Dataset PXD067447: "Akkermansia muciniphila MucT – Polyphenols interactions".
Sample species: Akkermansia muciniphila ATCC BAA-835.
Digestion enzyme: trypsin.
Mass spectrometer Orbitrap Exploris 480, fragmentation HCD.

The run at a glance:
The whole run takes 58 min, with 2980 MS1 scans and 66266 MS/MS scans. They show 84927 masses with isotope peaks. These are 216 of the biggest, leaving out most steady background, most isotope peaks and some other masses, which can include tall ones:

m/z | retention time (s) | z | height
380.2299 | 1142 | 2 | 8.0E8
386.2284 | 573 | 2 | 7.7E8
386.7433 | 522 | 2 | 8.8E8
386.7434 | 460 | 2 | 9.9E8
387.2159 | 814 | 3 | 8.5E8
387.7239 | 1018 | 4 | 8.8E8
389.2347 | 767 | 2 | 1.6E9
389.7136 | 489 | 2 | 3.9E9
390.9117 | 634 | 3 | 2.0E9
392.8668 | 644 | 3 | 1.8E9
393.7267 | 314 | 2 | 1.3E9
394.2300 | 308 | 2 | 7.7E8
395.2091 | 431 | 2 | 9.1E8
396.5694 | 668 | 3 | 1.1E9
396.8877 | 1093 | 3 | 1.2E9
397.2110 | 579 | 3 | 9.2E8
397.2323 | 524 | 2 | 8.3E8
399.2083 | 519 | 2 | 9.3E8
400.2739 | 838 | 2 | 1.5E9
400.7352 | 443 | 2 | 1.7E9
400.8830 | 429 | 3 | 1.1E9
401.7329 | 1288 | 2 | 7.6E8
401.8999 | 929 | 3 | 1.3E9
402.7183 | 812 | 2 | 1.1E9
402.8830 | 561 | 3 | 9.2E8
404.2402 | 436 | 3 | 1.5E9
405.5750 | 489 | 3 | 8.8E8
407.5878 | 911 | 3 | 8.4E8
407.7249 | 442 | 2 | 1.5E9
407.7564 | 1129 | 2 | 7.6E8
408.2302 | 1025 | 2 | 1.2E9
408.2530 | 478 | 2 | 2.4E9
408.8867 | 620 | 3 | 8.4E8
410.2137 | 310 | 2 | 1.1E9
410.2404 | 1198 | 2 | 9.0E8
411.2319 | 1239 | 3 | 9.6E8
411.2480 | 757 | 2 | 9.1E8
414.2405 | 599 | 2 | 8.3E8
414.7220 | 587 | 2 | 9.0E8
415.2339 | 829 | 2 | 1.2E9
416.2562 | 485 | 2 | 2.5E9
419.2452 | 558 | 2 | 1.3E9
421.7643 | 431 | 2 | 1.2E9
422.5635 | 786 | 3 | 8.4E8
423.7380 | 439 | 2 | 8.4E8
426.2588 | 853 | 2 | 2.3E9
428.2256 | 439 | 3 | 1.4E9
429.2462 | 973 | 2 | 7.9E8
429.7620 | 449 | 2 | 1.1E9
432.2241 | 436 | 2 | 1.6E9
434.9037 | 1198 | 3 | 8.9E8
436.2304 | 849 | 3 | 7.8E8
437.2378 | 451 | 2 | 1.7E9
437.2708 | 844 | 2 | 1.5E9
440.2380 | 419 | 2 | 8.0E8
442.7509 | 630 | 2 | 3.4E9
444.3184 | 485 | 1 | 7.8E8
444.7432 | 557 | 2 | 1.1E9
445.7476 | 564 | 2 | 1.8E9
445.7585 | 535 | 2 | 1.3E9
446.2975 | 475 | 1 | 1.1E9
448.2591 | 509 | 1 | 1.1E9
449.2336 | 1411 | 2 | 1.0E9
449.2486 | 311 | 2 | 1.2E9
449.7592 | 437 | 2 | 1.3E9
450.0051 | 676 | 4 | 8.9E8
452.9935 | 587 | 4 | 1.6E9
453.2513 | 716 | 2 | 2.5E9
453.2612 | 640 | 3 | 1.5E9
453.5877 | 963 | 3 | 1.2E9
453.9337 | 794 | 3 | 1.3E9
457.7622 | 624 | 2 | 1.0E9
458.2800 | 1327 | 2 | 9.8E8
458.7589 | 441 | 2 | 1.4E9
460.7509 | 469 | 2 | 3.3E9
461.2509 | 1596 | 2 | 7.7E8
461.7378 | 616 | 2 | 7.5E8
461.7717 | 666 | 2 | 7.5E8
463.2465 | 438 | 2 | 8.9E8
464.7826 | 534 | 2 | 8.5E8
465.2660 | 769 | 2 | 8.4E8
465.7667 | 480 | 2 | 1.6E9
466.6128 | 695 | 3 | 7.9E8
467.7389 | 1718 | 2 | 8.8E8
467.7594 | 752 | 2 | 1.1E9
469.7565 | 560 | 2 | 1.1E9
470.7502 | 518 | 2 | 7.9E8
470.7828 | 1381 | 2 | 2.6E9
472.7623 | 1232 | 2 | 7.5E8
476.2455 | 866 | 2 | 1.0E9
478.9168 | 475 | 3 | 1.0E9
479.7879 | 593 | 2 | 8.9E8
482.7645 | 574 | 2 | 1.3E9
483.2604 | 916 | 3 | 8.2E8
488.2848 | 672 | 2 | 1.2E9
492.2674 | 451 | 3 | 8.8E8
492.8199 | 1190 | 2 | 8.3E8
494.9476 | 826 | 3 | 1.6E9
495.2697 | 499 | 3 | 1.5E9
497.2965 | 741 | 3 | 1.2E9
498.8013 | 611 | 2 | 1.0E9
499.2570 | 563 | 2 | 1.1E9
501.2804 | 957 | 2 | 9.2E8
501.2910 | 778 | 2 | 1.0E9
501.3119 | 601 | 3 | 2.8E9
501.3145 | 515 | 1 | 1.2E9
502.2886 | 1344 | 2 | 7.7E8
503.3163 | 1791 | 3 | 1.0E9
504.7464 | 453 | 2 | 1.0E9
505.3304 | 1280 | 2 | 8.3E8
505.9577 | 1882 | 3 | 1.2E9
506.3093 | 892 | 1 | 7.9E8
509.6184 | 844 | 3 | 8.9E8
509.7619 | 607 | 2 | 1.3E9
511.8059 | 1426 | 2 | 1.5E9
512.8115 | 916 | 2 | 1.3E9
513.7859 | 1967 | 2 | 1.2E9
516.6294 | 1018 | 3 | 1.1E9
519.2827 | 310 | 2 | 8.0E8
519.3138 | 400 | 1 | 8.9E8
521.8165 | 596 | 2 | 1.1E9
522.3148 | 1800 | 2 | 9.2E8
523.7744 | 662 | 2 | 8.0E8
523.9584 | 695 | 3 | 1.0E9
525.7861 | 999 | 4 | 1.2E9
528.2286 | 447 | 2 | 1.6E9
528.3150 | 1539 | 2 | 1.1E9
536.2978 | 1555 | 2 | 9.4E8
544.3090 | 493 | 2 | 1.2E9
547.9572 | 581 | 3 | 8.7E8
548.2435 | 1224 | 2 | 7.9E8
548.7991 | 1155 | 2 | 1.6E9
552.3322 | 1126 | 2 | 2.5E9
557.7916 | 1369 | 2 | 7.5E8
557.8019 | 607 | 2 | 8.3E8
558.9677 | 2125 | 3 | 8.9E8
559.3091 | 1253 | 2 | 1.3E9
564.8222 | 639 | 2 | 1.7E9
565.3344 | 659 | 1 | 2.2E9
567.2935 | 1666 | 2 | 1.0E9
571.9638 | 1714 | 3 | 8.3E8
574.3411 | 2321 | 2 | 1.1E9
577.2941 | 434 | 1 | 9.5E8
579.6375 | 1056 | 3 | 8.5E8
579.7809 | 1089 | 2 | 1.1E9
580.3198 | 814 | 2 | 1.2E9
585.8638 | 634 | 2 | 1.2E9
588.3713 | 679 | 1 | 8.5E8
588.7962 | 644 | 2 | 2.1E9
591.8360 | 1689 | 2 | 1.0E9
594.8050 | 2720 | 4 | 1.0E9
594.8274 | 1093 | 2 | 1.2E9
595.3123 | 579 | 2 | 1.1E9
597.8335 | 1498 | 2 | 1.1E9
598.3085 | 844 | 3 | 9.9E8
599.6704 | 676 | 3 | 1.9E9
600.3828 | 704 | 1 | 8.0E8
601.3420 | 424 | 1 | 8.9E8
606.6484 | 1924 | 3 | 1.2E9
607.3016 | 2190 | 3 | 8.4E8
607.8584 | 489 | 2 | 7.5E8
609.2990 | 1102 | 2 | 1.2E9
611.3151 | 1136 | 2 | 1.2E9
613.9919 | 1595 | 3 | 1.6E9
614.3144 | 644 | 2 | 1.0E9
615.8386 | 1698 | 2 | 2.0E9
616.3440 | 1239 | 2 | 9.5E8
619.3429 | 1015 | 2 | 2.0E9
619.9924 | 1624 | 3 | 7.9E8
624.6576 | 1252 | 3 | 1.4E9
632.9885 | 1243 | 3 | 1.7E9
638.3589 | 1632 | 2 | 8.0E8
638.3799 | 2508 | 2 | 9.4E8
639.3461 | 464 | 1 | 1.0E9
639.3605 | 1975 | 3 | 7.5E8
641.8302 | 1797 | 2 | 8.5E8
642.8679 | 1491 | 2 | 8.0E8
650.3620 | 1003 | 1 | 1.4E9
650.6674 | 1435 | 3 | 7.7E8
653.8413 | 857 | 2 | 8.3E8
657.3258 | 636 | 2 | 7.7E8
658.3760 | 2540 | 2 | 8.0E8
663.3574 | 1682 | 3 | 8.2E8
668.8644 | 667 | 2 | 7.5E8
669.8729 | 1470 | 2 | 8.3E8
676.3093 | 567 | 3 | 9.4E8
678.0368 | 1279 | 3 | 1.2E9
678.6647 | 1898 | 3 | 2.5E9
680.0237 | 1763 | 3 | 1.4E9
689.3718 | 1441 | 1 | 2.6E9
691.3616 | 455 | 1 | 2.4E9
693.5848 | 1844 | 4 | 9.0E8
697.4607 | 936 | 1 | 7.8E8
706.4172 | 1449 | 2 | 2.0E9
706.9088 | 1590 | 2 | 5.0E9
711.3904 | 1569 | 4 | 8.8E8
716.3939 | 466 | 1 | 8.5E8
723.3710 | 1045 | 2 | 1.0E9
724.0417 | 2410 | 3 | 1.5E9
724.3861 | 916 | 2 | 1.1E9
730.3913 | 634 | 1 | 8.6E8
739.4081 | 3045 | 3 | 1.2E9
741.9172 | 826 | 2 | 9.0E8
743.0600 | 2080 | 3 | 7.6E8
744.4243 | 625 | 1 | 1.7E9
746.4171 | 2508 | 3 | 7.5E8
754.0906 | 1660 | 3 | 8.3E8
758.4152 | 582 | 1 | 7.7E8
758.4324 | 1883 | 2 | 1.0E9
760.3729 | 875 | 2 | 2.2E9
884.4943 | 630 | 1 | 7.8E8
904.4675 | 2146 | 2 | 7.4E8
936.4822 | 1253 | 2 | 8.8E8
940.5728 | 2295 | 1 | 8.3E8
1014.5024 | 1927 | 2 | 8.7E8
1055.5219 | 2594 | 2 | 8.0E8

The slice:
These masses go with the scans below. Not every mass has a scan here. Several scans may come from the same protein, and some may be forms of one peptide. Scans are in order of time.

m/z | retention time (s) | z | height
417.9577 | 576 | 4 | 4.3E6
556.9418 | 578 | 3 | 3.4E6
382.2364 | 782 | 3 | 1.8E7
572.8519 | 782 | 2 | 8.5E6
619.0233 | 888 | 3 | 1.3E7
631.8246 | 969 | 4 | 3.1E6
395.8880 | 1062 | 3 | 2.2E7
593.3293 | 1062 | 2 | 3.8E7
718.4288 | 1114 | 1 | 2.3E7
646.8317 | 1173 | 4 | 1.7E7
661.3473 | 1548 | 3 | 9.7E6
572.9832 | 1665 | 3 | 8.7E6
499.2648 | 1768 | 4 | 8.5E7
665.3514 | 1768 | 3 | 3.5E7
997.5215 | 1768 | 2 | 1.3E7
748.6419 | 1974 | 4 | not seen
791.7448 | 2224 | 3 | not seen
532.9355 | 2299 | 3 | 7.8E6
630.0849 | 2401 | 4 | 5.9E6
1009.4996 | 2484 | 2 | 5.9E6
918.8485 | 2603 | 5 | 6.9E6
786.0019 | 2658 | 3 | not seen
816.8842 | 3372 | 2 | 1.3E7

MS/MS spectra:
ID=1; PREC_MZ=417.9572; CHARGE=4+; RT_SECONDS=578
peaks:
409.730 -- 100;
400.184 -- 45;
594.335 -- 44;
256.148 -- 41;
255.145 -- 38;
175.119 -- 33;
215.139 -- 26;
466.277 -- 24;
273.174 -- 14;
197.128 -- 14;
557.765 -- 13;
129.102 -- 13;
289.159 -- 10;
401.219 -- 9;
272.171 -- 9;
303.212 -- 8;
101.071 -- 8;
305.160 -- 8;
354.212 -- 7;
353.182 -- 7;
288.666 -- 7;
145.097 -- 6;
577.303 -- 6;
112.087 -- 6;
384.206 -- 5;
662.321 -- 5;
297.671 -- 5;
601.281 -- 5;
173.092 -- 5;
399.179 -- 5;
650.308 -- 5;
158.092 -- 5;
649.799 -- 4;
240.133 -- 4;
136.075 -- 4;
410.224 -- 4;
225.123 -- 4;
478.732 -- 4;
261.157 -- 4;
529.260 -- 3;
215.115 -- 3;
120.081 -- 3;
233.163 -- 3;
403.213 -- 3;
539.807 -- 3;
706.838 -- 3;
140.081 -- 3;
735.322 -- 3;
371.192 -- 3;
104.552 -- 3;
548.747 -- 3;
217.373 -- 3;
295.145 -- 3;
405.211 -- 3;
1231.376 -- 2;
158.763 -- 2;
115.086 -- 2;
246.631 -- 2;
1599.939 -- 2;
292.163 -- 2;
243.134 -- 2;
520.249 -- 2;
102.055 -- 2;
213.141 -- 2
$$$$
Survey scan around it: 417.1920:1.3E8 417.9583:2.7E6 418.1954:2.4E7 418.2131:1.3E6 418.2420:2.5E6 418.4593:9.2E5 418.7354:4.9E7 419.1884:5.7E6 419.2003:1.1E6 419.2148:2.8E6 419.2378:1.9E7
Call: QKNPSGTYRPSYDR, 90%
Fragment matches: 101.071 a1, 112.087 Imm-R-NH3, 120.081 b2-H2O++, 136.075 Imm-Y, 158.092 y1-NH3, 175.119 y1, 240.133 b2-NH3, 478.732 y7++, 520.249 y8-H2O++, 529.260 y8++, 557.765 y9++, 601.281 y10++, 649.799 y11++, 706.838 y12++

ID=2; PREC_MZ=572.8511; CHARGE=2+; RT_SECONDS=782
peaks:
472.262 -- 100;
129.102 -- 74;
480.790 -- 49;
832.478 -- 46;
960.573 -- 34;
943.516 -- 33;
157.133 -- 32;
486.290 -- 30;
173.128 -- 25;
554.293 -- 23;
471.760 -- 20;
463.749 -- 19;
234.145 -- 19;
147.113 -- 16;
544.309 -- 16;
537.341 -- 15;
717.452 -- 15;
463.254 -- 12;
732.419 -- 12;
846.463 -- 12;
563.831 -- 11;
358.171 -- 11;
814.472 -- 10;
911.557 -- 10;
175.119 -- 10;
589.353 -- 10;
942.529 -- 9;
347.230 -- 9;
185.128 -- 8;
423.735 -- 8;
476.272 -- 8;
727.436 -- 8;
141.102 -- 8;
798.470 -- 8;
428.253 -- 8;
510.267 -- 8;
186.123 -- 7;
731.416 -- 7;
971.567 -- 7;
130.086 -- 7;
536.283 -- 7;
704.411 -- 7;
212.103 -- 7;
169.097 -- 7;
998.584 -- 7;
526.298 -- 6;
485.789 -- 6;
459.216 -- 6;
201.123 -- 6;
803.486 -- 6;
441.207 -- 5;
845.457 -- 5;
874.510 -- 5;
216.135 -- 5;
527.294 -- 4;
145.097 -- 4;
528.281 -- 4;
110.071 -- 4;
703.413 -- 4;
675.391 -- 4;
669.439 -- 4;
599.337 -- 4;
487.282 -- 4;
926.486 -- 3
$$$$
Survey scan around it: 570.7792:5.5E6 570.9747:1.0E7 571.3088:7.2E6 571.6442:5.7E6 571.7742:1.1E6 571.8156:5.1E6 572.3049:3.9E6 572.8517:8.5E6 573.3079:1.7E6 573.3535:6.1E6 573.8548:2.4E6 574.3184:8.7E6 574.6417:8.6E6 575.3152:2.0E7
Call: ALKDKIELSK, 99%
Fragment matches: 129.102 y1-H2O, 130.086 y1-NH3, 147.113 y1, 157.133 a2, 185.128 b2, 216.135 y2-H2O, 234.145 y2, 347.230 y3, 428.253 b4, 476.272 y4, 480.790 y8++, 589.353 y5, 717.452 y6, 798.470 b7, 814.472 y7-H2O, 832.478 y7, 911.557 b8, 960.573 y8, 998.584 b9

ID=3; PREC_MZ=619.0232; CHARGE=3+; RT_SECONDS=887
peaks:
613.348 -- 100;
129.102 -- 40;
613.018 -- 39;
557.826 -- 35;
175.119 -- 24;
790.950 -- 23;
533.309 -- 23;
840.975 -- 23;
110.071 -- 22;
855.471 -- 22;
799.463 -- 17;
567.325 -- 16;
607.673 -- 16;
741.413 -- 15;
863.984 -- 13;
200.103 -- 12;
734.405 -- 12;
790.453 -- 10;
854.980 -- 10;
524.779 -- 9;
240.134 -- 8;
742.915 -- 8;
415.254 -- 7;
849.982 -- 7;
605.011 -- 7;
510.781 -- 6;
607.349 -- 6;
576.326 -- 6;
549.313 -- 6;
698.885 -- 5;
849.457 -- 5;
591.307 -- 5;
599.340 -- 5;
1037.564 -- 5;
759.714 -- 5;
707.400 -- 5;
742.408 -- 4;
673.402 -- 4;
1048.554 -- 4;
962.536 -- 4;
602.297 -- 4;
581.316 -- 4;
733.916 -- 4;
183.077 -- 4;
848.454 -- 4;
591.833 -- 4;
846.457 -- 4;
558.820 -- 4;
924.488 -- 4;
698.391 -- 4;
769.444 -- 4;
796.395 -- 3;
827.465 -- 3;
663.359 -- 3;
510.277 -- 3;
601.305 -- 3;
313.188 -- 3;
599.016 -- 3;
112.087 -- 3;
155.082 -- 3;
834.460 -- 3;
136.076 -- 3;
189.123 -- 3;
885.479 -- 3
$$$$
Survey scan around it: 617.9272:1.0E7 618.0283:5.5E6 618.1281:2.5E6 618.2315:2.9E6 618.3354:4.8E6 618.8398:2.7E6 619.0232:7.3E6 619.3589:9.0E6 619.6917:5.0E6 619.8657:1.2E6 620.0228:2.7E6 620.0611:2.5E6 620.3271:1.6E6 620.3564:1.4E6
Call: no confident match

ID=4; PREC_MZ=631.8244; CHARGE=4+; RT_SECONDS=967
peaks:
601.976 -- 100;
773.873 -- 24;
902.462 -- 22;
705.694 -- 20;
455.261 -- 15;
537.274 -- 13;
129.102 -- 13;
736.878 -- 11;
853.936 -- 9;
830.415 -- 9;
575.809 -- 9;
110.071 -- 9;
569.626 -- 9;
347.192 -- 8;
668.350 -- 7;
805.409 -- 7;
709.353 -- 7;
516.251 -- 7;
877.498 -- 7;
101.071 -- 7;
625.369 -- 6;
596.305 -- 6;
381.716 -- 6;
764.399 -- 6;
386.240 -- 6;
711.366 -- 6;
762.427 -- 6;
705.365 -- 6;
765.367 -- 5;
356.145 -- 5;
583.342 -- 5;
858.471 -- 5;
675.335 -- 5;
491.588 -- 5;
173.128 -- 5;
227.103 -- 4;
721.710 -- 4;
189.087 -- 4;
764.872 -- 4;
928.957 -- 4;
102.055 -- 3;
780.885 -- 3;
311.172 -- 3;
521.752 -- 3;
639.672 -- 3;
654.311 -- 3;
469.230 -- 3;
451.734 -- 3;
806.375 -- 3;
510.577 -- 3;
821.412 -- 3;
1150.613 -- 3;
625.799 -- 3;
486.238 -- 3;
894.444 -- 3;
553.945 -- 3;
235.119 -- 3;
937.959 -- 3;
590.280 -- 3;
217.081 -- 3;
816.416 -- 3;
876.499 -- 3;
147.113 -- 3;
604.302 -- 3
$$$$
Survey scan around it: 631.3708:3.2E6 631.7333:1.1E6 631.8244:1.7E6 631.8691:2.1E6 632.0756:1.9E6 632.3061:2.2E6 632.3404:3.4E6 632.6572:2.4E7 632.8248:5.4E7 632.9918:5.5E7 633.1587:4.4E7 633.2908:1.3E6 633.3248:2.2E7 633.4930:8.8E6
Call: unassigned

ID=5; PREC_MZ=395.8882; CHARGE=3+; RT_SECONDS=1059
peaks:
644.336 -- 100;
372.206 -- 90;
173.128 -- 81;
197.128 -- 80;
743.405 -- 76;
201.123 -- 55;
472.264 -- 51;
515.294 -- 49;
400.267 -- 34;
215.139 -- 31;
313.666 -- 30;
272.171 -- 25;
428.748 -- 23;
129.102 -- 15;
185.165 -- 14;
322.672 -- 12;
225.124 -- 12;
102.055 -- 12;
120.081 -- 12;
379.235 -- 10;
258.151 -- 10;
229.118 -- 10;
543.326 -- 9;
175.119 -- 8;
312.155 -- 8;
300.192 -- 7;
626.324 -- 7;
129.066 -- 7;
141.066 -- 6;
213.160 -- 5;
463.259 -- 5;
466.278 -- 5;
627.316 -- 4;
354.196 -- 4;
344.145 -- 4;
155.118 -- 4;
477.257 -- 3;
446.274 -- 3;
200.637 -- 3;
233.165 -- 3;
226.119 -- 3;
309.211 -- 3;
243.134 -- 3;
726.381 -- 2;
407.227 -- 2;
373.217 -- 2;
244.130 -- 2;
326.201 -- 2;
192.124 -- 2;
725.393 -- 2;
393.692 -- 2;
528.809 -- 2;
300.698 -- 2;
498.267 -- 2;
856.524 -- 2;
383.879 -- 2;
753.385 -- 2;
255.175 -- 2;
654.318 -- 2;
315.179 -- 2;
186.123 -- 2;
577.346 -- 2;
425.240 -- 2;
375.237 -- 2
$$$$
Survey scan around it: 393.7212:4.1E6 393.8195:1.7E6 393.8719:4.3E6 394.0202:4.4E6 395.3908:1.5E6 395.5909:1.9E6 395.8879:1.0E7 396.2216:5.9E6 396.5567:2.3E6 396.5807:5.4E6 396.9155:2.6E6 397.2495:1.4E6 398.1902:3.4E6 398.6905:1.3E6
Call: ELSLVEDKPR, 99%
Fragment matches: 102.055 a1, 173.128 int LS-CO, 175.119 y1, 185.165 int LV-CO, 192.124 y3-NH3++, 200.637 y3++, 201.123 int LS, 213.160 int LV, 215.139 a2, 225.124 b2-H2O, 229.118 int VE, 243.134 b2, 244.130 int DK, 258.151 y4++, 272.171 y2, 300.192 int SLV, 312.155 b3-H2O, 313.666 y5-H2O++, 315.179 y8+++, 322.672 y5++, 344.145 int VED, 372.206 y6++, 400.267 y3, 425.240 b4-H2O, 428.748 y7++, 463.259 y8-H2O++, 472.264 y8++, 498.267 y4-NH3, 515.294 y4, 528.809 y9++, 626.324 y5-H2O, 627.316 y5-NH3, 644.336 y5, 725.393 y6-H2O, 726.381 y6-NH3, 743.405 y6

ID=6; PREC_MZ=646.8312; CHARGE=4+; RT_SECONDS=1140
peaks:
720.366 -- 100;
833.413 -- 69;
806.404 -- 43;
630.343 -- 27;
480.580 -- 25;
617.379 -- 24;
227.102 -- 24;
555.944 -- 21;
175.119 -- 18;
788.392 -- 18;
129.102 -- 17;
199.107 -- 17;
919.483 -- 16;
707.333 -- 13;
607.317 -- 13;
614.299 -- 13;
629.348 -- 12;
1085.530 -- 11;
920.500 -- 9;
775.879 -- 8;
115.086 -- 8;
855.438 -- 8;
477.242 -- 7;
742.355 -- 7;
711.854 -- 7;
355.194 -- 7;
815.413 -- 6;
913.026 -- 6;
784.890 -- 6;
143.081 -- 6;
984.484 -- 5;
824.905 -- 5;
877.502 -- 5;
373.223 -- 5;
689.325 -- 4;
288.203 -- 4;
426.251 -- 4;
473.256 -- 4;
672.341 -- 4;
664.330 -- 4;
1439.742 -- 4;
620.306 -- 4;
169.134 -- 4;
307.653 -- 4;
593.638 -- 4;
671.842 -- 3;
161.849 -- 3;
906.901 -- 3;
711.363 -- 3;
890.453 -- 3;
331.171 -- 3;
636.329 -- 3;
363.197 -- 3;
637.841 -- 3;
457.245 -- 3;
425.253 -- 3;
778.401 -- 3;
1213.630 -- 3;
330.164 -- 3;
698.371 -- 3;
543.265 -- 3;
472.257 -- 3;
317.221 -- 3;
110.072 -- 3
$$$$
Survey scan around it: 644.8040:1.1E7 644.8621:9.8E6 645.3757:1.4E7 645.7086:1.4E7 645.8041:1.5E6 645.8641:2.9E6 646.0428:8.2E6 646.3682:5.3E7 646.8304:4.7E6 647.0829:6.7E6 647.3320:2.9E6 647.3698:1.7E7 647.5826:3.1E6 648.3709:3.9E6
Call: no reliable match

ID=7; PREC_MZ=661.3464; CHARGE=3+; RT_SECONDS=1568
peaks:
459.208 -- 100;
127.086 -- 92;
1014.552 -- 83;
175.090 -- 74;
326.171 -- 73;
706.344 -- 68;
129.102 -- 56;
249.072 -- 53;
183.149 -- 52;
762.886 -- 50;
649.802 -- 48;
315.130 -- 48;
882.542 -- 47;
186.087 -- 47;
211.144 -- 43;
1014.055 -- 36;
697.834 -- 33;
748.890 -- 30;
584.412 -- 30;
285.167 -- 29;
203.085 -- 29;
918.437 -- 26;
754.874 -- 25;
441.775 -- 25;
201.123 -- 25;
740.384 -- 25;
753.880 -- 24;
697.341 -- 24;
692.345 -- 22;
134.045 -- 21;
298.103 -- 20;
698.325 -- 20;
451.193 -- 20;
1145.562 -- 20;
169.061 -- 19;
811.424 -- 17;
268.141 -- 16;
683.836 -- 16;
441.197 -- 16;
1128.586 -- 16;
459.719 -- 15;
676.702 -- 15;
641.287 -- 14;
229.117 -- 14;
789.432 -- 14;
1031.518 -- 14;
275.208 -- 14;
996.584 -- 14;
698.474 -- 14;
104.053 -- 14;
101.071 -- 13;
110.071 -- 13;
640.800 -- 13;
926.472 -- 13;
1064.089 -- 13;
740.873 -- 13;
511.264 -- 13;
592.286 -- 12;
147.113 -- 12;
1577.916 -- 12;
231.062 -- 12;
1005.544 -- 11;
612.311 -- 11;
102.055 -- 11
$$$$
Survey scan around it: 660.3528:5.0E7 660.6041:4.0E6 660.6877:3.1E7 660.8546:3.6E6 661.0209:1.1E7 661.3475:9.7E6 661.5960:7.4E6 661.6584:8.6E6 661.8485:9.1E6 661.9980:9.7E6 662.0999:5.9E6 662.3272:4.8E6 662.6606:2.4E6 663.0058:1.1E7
Call: no peptide assigned

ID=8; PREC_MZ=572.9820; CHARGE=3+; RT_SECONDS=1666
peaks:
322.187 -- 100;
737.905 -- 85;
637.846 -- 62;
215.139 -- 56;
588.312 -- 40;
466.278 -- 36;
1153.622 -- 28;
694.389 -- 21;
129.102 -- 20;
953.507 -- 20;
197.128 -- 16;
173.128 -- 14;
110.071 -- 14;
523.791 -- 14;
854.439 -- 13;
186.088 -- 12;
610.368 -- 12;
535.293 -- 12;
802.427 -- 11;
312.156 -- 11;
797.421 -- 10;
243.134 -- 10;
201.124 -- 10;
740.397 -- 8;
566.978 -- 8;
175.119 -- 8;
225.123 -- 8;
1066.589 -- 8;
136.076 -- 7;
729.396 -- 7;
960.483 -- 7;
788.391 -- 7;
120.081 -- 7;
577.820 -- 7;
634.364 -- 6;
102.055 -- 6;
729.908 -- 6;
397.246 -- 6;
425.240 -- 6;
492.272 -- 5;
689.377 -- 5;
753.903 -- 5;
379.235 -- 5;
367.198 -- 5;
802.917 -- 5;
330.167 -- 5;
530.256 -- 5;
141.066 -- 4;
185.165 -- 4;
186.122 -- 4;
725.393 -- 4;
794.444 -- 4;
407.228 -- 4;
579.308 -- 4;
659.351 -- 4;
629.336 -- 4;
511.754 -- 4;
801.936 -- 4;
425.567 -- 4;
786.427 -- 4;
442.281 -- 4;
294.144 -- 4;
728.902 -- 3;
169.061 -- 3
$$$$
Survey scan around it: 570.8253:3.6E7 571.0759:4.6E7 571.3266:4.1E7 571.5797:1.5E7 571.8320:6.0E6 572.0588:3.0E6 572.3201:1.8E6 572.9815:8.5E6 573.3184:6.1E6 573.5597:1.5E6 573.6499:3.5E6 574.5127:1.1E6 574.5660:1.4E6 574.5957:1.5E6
Relative to scan 5, this peptide measures about 531.28 Da heavier. Recurring here: that scan's b2 and y1. Shifted by that mass, divided by the ion's charge: scan 5's y3++ to 466.278 (y7++ here), y4++ to 523.791 (y8++ here), y5++ to 588.312 (y9++ here), y6++ to 637.846 (y10++ here), y7++ to 694.389 (y11++ here).
Call: ELSLVEDKPRLDFR, 99%
Fragment matches: 102.055 a1, 120.081 Imm-F, 173.128 int LS-CO, 175.119 y1, 201.124 int LS, 215.139 a2, 225.123 b2-H2O, 243.134 b2, 312.156 b3-H2O, 322.187 y2, 330.167 b3, 425.240 b4-H2O, 466.278 y7++, 492.272 y12+++, 523.791 y8++, 566.978 parent-H2O+++, 579.308 y9-H2O++, 588.312 y9++, 629.336 y10-NH3++, 637.846 y10++, 689.377 y5-NH3, 694.389 y11++, 728.902 y12-H2O++, 729.396 y12-NH3++, 737.905 y12++, 786.427 y6-NH3, 794.444 y13++

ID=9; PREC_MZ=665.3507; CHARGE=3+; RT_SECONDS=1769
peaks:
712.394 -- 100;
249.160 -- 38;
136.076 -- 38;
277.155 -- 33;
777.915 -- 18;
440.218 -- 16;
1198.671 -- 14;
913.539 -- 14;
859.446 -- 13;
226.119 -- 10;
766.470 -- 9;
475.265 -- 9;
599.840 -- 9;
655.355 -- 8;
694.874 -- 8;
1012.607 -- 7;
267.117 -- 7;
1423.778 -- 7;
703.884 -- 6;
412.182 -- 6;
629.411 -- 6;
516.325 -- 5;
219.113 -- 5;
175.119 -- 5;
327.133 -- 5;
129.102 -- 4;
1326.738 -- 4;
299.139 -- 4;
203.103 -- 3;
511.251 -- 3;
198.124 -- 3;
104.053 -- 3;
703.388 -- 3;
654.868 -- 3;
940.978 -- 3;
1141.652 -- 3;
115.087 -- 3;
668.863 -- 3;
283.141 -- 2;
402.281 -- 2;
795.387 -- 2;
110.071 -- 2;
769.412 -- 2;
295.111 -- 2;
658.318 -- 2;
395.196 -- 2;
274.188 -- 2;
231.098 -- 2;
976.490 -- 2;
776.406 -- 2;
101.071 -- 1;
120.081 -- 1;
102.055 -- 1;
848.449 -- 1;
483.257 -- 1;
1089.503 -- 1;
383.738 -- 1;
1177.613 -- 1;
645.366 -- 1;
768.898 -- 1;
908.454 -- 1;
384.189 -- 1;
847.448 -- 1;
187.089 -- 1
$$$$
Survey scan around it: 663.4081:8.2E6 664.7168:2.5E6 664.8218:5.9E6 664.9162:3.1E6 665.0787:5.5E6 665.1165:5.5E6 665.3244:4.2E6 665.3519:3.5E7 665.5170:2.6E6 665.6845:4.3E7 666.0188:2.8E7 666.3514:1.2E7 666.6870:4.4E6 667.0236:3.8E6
Call: LYYMPQGEVFHLNKVR, 99%
Fragment matches: 101.071 Imm-Q, 102.055 Imm-E, 104.053 Imm-M, 110.071 Imm-H, 120.081 Imm-F, 136.076 Imm-Y, 175.119 y1, 198.124 int PQ-CO, 226.119 int PQ, 249.160 a2, 267.117 int YM-CO, 274.188 y2, 277.155 b2, 283.141 int PQG, 295.111 int YM, 299.139 int YY-CO, 327.133 int YY, 383.738 y6++, 402.281 y3, 412.182 int PQGE, 440.218 b3, 511.251 int PQGEV, 516.325 y4, 599.840 y10++, 629.411 y5, 654.868 y11-H2O++, 655.355 y11-NH3++, 658.318 int PQGEVF, 703.388 y12-H2O++, 703.884 y12-NH3++, 712.394 y12++, 766.470 y6, 777.915 y13++, 859.446 y14++, 913.539 y7, 940.978 y15++, 1012.607 y8, 1141.652 y9, 1198.671 y10, 1326.738 y11, 1423.778 y12

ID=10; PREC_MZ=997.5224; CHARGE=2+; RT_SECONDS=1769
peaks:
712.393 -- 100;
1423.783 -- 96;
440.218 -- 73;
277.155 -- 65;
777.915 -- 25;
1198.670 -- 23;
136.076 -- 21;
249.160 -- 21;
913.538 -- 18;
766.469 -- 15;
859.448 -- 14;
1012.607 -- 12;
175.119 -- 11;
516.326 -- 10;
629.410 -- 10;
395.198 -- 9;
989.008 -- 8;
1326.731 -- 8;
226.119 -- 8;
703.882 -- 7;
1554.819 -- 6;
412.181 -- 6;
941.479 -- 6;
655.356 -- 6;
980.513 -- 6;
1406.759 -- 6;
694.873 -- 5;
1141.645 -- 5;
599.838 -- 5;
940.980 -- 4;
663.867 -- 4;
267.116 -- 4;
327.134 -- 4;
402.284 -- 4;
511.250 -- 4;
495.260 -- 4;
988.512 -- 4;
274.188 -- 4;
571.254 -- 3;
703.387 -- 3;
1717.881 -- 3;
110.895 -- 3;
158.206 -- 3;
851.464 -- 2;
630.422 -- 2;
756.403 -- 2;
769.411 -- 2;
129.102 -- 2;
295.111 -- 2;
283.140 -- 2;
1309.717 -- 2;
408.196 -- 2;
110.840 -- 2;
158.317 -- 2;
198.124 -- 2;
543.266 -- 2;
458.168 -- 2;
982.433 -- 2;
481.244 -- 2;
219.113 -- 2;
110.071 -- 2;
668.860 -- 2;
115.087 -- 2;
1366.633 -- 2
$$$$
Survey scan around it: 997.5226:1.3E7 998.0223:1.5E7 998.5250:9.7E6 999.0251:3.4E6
Same neutral mass as scan 9, in a different charge state and at about the same time. The peaks in common include that scan's y10, y10++, y11, y12, y12++, y13++, y14++ and y15++.
Call: LYYMPQGEVFHLNKVR, 99%
Fragment matches: 110.071 Imm-H, 136.076 Imm-Y, 175.119 y1, 198.124 int PQ-CO, 226.119 int PQ, 249.160 a2, 267.116 int YM-CO, 274.188 y2, 277.155 b2, 283.140 int PQG, 295.111 int YM, 327.134 int YY, 402.284 y3, 412.181 int PQGE, 440.218 b3, 511.250 int PQGEV, 516.326 y4, 543.266 a4, 571.254 b4, 599.838 y10++, 629.410 y5, 655.356 y11-NH3++, 663.867 y11++, 703.387 y12-H2O++, 703.882 y12-NH3++, 712.393 y12++, 766.469 y6, 777.915 y13++, 859.448 y14++, 913.538 y7, 940.980 y15++, 941.479 y15++ iso1, 982.433 b8, 988.512 parent-H2O++, 989.008 parent-NH3++, 1012.607 y8, 1141.645 y9, 1198.670 y10, 1326.731 y11, 1406.759 y12-NH3, 1423.783 y12, 1554.819 y13, 1717.881 y14

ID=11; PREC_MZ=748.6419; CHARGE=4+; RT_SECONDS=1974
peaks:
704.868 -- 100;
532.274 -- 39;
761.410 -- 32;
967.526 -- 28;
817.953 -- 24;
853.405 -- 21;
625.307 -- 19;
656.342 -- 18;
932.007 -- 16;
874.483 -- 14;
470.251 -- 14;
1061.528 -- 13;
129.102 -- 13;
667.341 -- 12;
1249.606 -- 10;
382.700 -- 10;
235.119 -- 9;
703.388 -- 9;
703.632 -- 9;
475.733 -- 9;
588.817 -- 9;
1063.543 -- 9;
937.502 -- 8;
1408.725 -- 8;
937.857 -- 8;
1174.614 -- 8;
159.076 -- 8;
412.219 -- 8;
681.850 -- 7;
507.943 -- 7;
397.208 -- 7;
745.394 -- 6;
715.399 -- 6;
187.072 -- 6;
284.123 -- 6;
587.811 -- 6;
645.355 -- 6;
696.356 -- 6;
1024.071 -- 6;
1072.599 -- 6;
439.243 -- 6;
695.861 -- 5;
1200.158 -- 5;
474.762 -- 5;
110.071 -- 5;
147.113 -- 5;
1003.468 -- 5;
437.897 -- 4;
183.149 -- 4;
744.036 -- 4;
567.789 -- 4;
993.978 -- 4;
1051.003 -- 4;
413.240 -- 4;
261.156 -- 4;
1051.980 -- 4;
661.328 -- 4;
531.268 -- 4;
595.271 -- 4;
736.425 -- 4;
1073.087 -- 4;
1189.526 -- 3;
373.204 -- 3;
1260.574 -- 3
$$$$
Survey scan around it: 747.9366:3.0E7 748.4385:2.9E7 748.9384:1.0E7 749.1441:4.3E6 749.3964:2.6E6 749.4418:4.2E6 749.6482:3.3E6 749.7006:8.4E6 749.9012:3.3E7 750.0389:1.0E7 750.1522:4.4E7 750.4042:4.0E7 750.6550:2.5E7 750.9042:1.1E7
Call: not identified

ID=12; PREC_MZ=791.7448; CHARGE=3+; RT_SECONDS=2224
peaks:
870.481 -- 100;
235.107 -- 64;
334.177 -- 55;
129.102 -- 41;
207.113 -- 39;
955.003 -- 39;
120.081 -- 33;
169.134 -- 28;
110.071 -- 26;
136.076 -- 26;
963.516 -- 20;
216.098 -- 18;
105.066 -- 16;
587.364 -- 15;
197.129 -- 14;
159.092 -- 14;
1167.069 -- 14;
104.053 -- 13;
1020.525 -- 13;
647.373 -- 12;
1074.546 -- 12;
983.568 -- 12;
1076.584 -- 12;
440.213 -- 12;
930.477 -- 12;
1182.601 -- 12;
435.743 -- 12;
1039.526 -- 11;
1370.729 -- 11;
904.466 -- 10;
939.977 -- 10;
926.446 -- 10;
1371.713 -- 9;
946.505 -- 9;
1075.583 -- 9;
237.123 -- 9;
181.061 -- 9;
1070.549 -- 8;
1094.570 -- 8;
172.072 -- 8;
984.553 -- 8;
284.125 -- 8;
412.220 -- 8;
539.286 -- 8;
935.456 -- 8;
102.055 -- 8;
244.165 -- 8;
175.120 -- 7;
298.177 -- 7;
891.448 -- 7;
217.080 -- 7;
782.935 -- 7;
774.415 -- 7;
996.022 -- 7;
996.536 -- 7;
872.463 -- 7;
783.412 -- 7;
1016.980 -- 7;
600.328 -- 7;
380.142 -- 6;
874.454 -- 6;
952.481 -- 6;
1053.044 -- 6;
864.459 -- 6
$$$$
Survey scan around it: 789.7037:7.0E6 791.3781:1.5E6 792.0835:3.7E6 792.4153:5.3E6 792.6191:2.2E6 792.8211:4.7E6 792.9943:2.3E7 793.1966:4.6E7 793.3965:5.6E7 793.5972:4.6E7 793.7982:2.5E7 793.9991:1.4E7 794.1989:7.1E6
Call: SFVMPADGVVSNWIPADGRVQK, 90%
Fragment matches: 104.053 Imm-M, 120.081 Imm-F, 129.102 y1-H2O, 159.092 Imm-W, 207.113 a2, 235.107 b2, 284.125 int PAD, 334.177 b3, 435.743 y8++, 440.213 int PADGV, 539.286 int PADGVV, 587.364 y5, 870.481 y8, 946.505 y18-NH3++, 955.003 y18++, 983.568 y9, 1020.525 y19++, 1370.729 y12

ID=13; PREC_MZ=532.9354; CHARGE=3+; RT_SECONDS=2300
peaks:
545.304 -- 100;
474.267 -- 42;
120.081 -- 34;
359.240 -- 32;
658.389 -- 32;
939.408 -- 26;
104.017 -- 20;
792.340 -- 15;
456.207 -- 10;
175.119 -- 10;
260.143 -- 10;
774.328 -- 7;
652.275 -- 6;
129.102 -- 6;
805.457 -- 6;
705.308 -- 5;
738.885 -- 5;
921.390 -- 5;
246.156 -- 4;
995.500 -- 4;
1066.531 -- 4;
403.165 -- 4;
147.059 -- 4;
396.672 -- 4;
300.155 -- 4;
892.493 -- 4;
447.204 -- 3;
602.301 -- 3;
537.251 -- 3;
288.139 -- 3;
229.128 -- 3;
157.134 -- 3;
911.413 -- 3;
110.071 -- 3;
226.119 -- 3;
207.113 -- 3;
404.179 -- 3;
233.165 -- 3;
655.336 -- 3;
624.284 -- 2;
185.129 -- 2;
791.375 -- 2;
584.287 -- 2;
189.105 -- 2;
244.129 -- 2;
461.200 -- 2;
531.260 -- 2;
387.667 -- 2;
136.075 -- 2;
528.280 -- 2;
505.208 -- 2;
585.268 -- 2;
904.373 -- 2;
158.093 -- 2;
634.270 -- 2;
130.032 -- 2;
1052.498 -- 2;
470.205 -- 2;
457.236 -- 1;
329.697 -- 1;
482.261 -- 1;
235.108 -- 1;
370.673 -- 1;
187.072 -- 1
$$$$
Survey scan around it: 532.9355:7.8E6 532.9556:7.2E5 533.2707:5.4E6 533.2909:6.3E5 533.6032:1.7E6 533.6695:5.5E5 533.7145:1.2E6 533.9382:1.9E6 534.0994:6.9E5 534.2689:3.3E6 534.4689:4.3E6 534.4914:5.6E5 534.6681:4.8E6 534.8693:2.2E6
Call: no reliable match

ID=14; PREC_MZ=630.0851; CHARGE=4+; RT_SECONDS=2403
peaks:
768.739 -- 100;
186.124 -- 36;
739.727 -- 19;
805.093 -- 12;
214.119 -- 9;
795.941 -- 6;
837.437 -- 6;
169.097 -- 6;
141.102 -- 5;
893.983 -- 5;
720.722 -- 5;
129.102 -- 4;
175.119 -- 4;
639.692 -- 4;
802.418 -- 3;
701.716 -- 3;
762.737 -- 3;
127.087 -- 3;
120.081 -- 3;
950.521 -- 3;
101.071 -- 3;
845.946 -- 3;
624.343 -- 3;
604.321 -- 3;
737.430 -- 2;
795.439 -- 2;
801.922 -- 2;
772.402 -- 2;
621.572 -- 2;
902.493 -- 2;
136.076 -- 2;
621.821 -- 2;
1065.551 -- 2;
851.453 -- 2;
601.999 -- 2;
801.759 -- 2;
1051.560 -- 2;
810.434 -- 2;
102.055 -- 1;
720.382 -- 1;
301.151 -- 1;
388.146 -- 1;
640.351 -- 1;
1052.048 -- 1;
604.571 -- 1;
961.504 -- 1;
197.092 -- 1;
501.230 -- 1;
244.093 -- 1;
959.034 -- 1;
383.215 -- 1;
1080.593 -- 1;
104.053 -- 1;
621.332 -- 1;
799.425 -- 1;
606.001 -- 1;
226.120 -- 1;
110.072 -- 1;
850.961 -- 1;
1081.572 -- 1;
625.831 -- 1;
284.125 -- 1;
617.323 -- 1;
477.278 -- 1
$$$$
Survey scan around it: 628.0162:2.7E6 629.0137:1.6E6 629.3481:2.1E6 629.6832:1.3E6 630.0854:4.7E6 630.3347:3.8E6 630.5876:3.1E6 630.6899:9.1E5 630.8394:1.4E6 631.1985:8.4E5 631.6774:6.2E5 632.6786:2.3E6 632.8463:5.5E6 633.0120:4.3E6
Call: NVSGGGELLAYFFRLPRQEHAR, 99%
Fragment matches: 101.071 Imm-Q, 102.055 Imm-E, 110.072 Imm-H, 120.081 Imm-F, 136.076 Imm-Y, 175.119 y1, 186.124 a2, 197.092 b2-NH3, 214.119 b2, 244.093 int GGE, 284.125 b3-NH3, 301.151 b3, 383.215 y3, 601.999 y14+++, 625.831 parent-NH3++++, 639.692 y15+++, 701.716 y17+++, 720.382 y11-NH3++, 720.722 y18+++, 739.727 y19+++, 768.739 y20+++, 801.759 y21+++, 801.922 y12-NH3++, 802.418 y12-NH3++ iso1, 810.434 y12++, 837.437 y13-NH3++, 845.946 y13++, 893.983 y14-NH3++, 902.493 y14++, 950.521 y15-NH3++, 959.034 y15++, 1080.593 y18++

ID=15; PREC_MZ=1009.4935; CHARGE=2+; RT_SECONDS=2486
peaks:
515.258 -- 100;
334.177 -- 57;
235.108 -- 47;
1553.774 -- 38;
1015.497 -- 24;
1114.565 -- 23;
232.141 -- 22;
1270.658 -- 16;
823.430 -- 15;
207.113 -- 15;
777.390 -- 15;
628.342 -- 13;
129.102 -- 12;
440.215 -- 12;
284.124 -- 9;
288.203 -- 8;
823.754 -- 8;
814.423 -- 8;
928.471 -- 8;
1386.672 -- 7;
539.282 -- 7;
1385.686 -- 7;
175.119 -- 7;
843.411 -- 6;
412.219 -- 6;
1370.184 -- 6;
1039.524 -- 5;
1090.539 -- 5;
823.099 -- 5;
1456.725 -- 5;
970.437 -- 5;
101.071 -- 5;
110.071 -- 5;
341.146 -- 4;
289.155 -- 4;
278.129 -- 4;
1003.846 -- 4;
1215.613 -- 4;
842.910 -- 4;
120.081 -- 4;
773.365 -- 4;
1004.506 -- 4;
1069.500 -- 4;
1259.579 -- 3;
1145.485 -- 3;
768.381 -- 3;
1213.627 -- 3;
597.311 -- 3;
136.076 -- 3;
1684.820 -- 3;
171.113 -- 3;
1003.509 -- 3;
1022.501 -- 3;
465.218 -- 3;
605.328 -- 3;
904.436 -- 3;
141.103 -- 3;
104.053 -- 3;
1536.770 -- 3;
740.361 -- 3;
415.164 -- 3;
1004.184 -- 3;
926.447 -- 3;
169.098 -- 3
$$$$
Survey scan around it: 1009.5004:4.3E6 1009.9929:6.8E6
Compared with scan 12, the neutral mass is about 355.24 Da lighter. Recurring here: scan 12's b2 and b3. Shifted by that mass, divided by the ion's charge: that scan's y9 to 628.342 (y6 here), y12 to 1015.497 (y9 here), y18++ to 777.390 (y15++ here), y19++ to 842.910 (y16++ here).
Call: SFVMPADGVVSNWIPADGR, 99%
Fragment matches: 104.053 Imm-M, 120.081 Imm-F, 141.103 int PA-CO, 169.098 int PA, 175.119 y1, 207.113 a2, 232.141 y2, 235.108 b2, 284.124 int PAD, 334.177 b3, 341.146 int PADG, 415.164 int MPAD, 440.215 int PADGV, 465.218 b4, 515.258 y5, 539.282 int PADGVV, 628.342 y6, 768.381 y15-H2O++, 777.390 y15++, 814.423 y7, 842.910 y16++, 843.411 y16++ iso1, 928.471 y8, 1015.497 y9, 1114.565 y10, 1213.627 y11, 1270.658 y12, 1385.686 y13, 1456.725 y14, 1553.774 y15, 1684.820 y16

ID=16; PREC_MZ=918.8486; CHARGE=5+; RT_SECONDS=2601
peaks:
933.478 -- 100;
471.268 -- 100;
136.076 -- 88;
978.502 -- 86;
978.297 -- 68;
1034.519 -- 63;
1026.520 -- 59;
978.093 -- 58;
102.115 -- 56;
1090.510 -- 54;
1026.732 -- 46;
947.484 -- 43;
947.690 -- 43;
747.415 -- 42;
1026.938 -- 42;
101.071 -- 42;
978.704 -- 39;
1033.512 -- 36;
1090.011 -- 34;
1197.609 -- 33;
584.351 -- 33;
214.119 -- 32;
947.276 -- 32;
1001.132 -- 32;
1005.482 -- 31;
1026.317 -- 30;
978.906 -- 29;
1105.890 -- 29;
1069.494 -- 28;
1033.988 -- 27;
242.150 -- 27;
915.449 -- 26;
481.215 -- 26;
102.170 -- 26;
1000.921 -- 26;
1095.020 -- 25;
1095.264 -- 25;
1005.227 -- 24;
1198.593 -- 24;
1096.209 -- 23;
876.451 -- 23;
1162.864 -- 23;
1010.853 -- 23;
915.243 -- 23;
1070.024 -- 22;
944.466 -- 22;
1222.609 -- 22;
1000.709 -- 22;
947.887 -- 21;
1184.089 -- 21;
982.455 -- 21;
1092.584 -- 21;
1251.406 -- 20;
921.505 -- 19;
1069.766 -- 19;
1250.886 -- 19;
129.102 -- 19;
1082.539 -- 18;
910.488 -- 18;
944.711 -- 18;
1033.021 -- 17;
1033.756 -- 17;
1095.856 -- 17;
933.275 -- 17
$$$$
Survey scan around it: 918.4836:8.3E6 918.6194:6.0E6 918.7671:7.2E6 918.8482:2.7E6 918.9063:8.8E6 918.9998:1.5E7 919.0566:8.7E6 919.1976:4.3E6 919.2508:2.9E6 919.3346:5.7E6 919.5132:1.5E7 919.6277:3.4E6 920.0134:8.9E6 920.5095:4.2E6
Call: not identified

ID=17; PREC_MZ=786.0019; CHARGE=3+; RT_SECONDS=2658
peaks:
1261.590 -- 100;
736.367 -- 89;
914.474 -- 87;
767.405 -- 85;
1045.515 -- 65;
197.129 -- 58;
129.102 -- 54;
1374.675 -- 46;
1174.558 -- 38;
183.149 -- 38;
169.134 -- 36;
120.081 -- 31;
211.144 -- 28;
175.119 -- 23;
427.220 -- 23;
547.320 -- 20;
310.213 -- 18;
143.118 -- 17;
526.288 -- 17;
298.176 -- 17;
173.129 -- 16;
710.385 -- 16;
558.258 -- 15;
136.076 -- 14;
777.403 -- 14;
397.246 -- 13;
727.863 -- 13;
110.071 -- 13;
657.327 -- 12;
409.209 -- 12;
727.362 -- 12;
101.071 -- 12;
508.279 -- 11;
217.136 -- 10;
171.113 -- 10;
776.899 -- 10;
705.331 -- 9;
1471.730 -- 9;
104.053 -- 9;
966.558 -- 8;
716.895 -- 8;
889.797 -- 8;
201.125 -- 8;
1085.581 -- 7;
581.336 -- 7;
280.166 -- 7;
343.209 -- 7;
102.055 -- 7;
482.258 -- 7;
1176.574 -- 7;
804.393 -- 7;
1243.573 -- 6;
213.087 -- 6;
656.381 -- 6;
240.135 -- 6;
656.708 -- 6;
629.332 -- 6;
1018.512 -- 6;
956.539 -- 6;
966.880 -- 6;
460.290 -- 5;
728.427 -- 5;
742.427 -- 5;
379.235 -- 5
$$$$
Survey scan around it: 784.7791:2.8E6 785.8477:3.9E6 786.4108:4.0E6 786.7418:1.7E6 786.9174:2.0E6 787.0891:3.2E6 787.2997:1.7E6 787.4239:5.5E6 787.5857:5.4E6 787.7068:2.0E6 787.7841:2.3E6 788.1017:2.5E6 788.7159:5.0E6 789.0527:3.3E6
Call: no confident match

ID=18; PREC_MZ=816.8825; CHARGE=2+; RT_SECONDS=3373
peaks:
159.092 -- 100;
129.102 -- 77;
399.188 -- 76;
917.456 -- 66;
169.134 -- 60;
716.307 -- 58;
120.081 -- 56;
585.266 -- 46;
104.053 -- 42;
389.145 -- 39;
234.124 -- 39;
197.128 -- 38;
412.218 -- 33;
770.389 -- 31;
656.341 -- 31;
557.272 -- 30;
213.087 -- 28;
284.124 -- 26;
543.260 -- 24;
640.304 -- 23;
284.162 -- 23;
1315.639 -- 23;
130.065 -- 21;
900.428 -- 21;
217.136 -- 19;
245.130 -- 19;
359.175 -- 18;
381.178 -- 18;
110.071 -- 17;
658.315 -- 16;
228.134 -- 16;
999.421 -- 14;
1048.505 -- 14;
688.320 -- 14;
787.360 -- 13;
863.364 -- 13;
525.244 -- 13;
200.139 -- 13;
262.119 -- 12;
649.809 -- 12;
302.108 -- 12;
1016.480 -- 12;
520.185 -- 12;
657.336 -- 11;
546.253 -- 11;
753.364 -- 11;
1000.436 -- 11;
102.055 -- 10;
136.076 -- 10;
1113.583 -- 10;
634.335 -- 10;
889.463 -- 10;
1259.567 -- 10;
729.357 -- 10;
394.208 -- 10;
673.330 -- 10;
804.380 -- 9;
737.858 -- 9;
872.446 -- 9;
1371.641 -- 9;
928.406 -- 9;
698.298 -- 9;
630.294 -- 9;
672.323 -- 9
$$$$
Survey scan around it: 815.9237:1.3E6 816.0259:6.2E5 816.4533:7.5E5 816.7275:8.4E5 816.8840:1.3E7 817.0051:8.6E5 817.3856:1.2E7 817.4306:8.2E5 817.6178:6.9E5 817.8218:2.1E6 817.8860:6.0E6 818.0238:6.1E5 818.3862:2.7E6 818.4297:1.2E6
Call: no confident match

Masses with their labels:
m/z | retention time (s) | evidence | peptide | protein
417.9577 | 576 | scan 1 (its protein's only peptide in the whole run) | QKNPSGTYRPSYDR | Transcriptional regulator, MerR family (B2UN17) (rests on one peptide)
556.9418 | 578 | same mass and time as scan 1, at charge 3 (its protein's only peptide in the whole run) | QKNPSGTYRPSYDR | Transcriptional regulator, MerR family (B2UN17) (rests on one peptide)
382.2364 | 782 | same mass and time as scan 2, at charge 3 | ALKDKIELSK | HlyD family efflux transporter periplasmic adaptor subunit (B2UMZ2)
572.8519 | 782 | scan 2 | ALKDKIELSK | HlyD family efflux transporter periplasmic adaptor subunit (B2UMZ2)
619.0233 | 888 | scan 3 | unknown | -
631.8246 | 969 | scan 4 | unknown | -
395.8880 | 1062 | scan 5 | ELSLVEDKPR | HlyD family efflux transporter periplasmic adaptor subunit (B2UMZ2)
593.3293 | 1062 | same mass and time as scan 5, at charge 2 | ELSLVEDKPR | HlyD family efflux transporter periplasmic adaptor subunit (B2UMZ2)
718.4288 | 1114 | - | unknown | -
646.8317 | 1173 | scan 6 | unknown | -
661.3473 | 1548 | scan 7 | unknown | -
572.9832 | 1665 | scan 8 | ELSLVEDKPRLDFR | HlyD family efflux transporter periplasmic adaptor subunit (B2UMZ2)
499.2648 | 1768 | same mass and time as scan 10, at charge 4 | LYYMPQGEVFHLNKVR | HlyD family efflux transporter periplasmic adaptor subunit (B2UMZ2)
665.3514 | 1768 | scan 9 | LYYMPQGEVFHLNKVR | HlyD family efflux transporter periplasmic adaptor subunit (B2UMZ2)
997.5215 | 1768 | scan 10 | LYYMPQGEVFHLNKVR | HlyD family efflux transporter periplasmic adaptor subunit (B2UMZ2)
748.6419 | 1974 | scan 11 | unknown | -
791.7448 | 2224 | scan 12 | SFVMPADGVVSNWIPADGRVQK | HlyD family efflux transporter periplasmic adaptor subunit (B2UMZ2)
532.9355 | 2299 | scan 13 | unknown | -
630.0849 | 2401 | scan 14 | NVSGGGELLAYFFRLPRQEHAR | HlyD family efflux transporter periplasmic adaptor subunit (B2UMZ2)
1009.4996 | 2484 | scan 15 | SFVMPADGVVSNWIPADGR | HlyD family efflux transporter periplasmic adaptor subunit (B2UMZ2)
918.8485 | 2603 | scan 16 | unknown | -
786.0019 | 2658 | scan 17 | unknown | -
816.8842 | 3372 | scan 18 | unknown | -

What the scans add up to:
- Scans 2, 5, 8, 9, 10, 12, 14 and 15: 7 peptides of HlyD family efflux transporter periplasmic adaptor subunit (Amuc_0359, B2UMZ2). These scans cover residues 74-95, 166-175, 177-190, 280-301 and 314-329 of its 368 residues.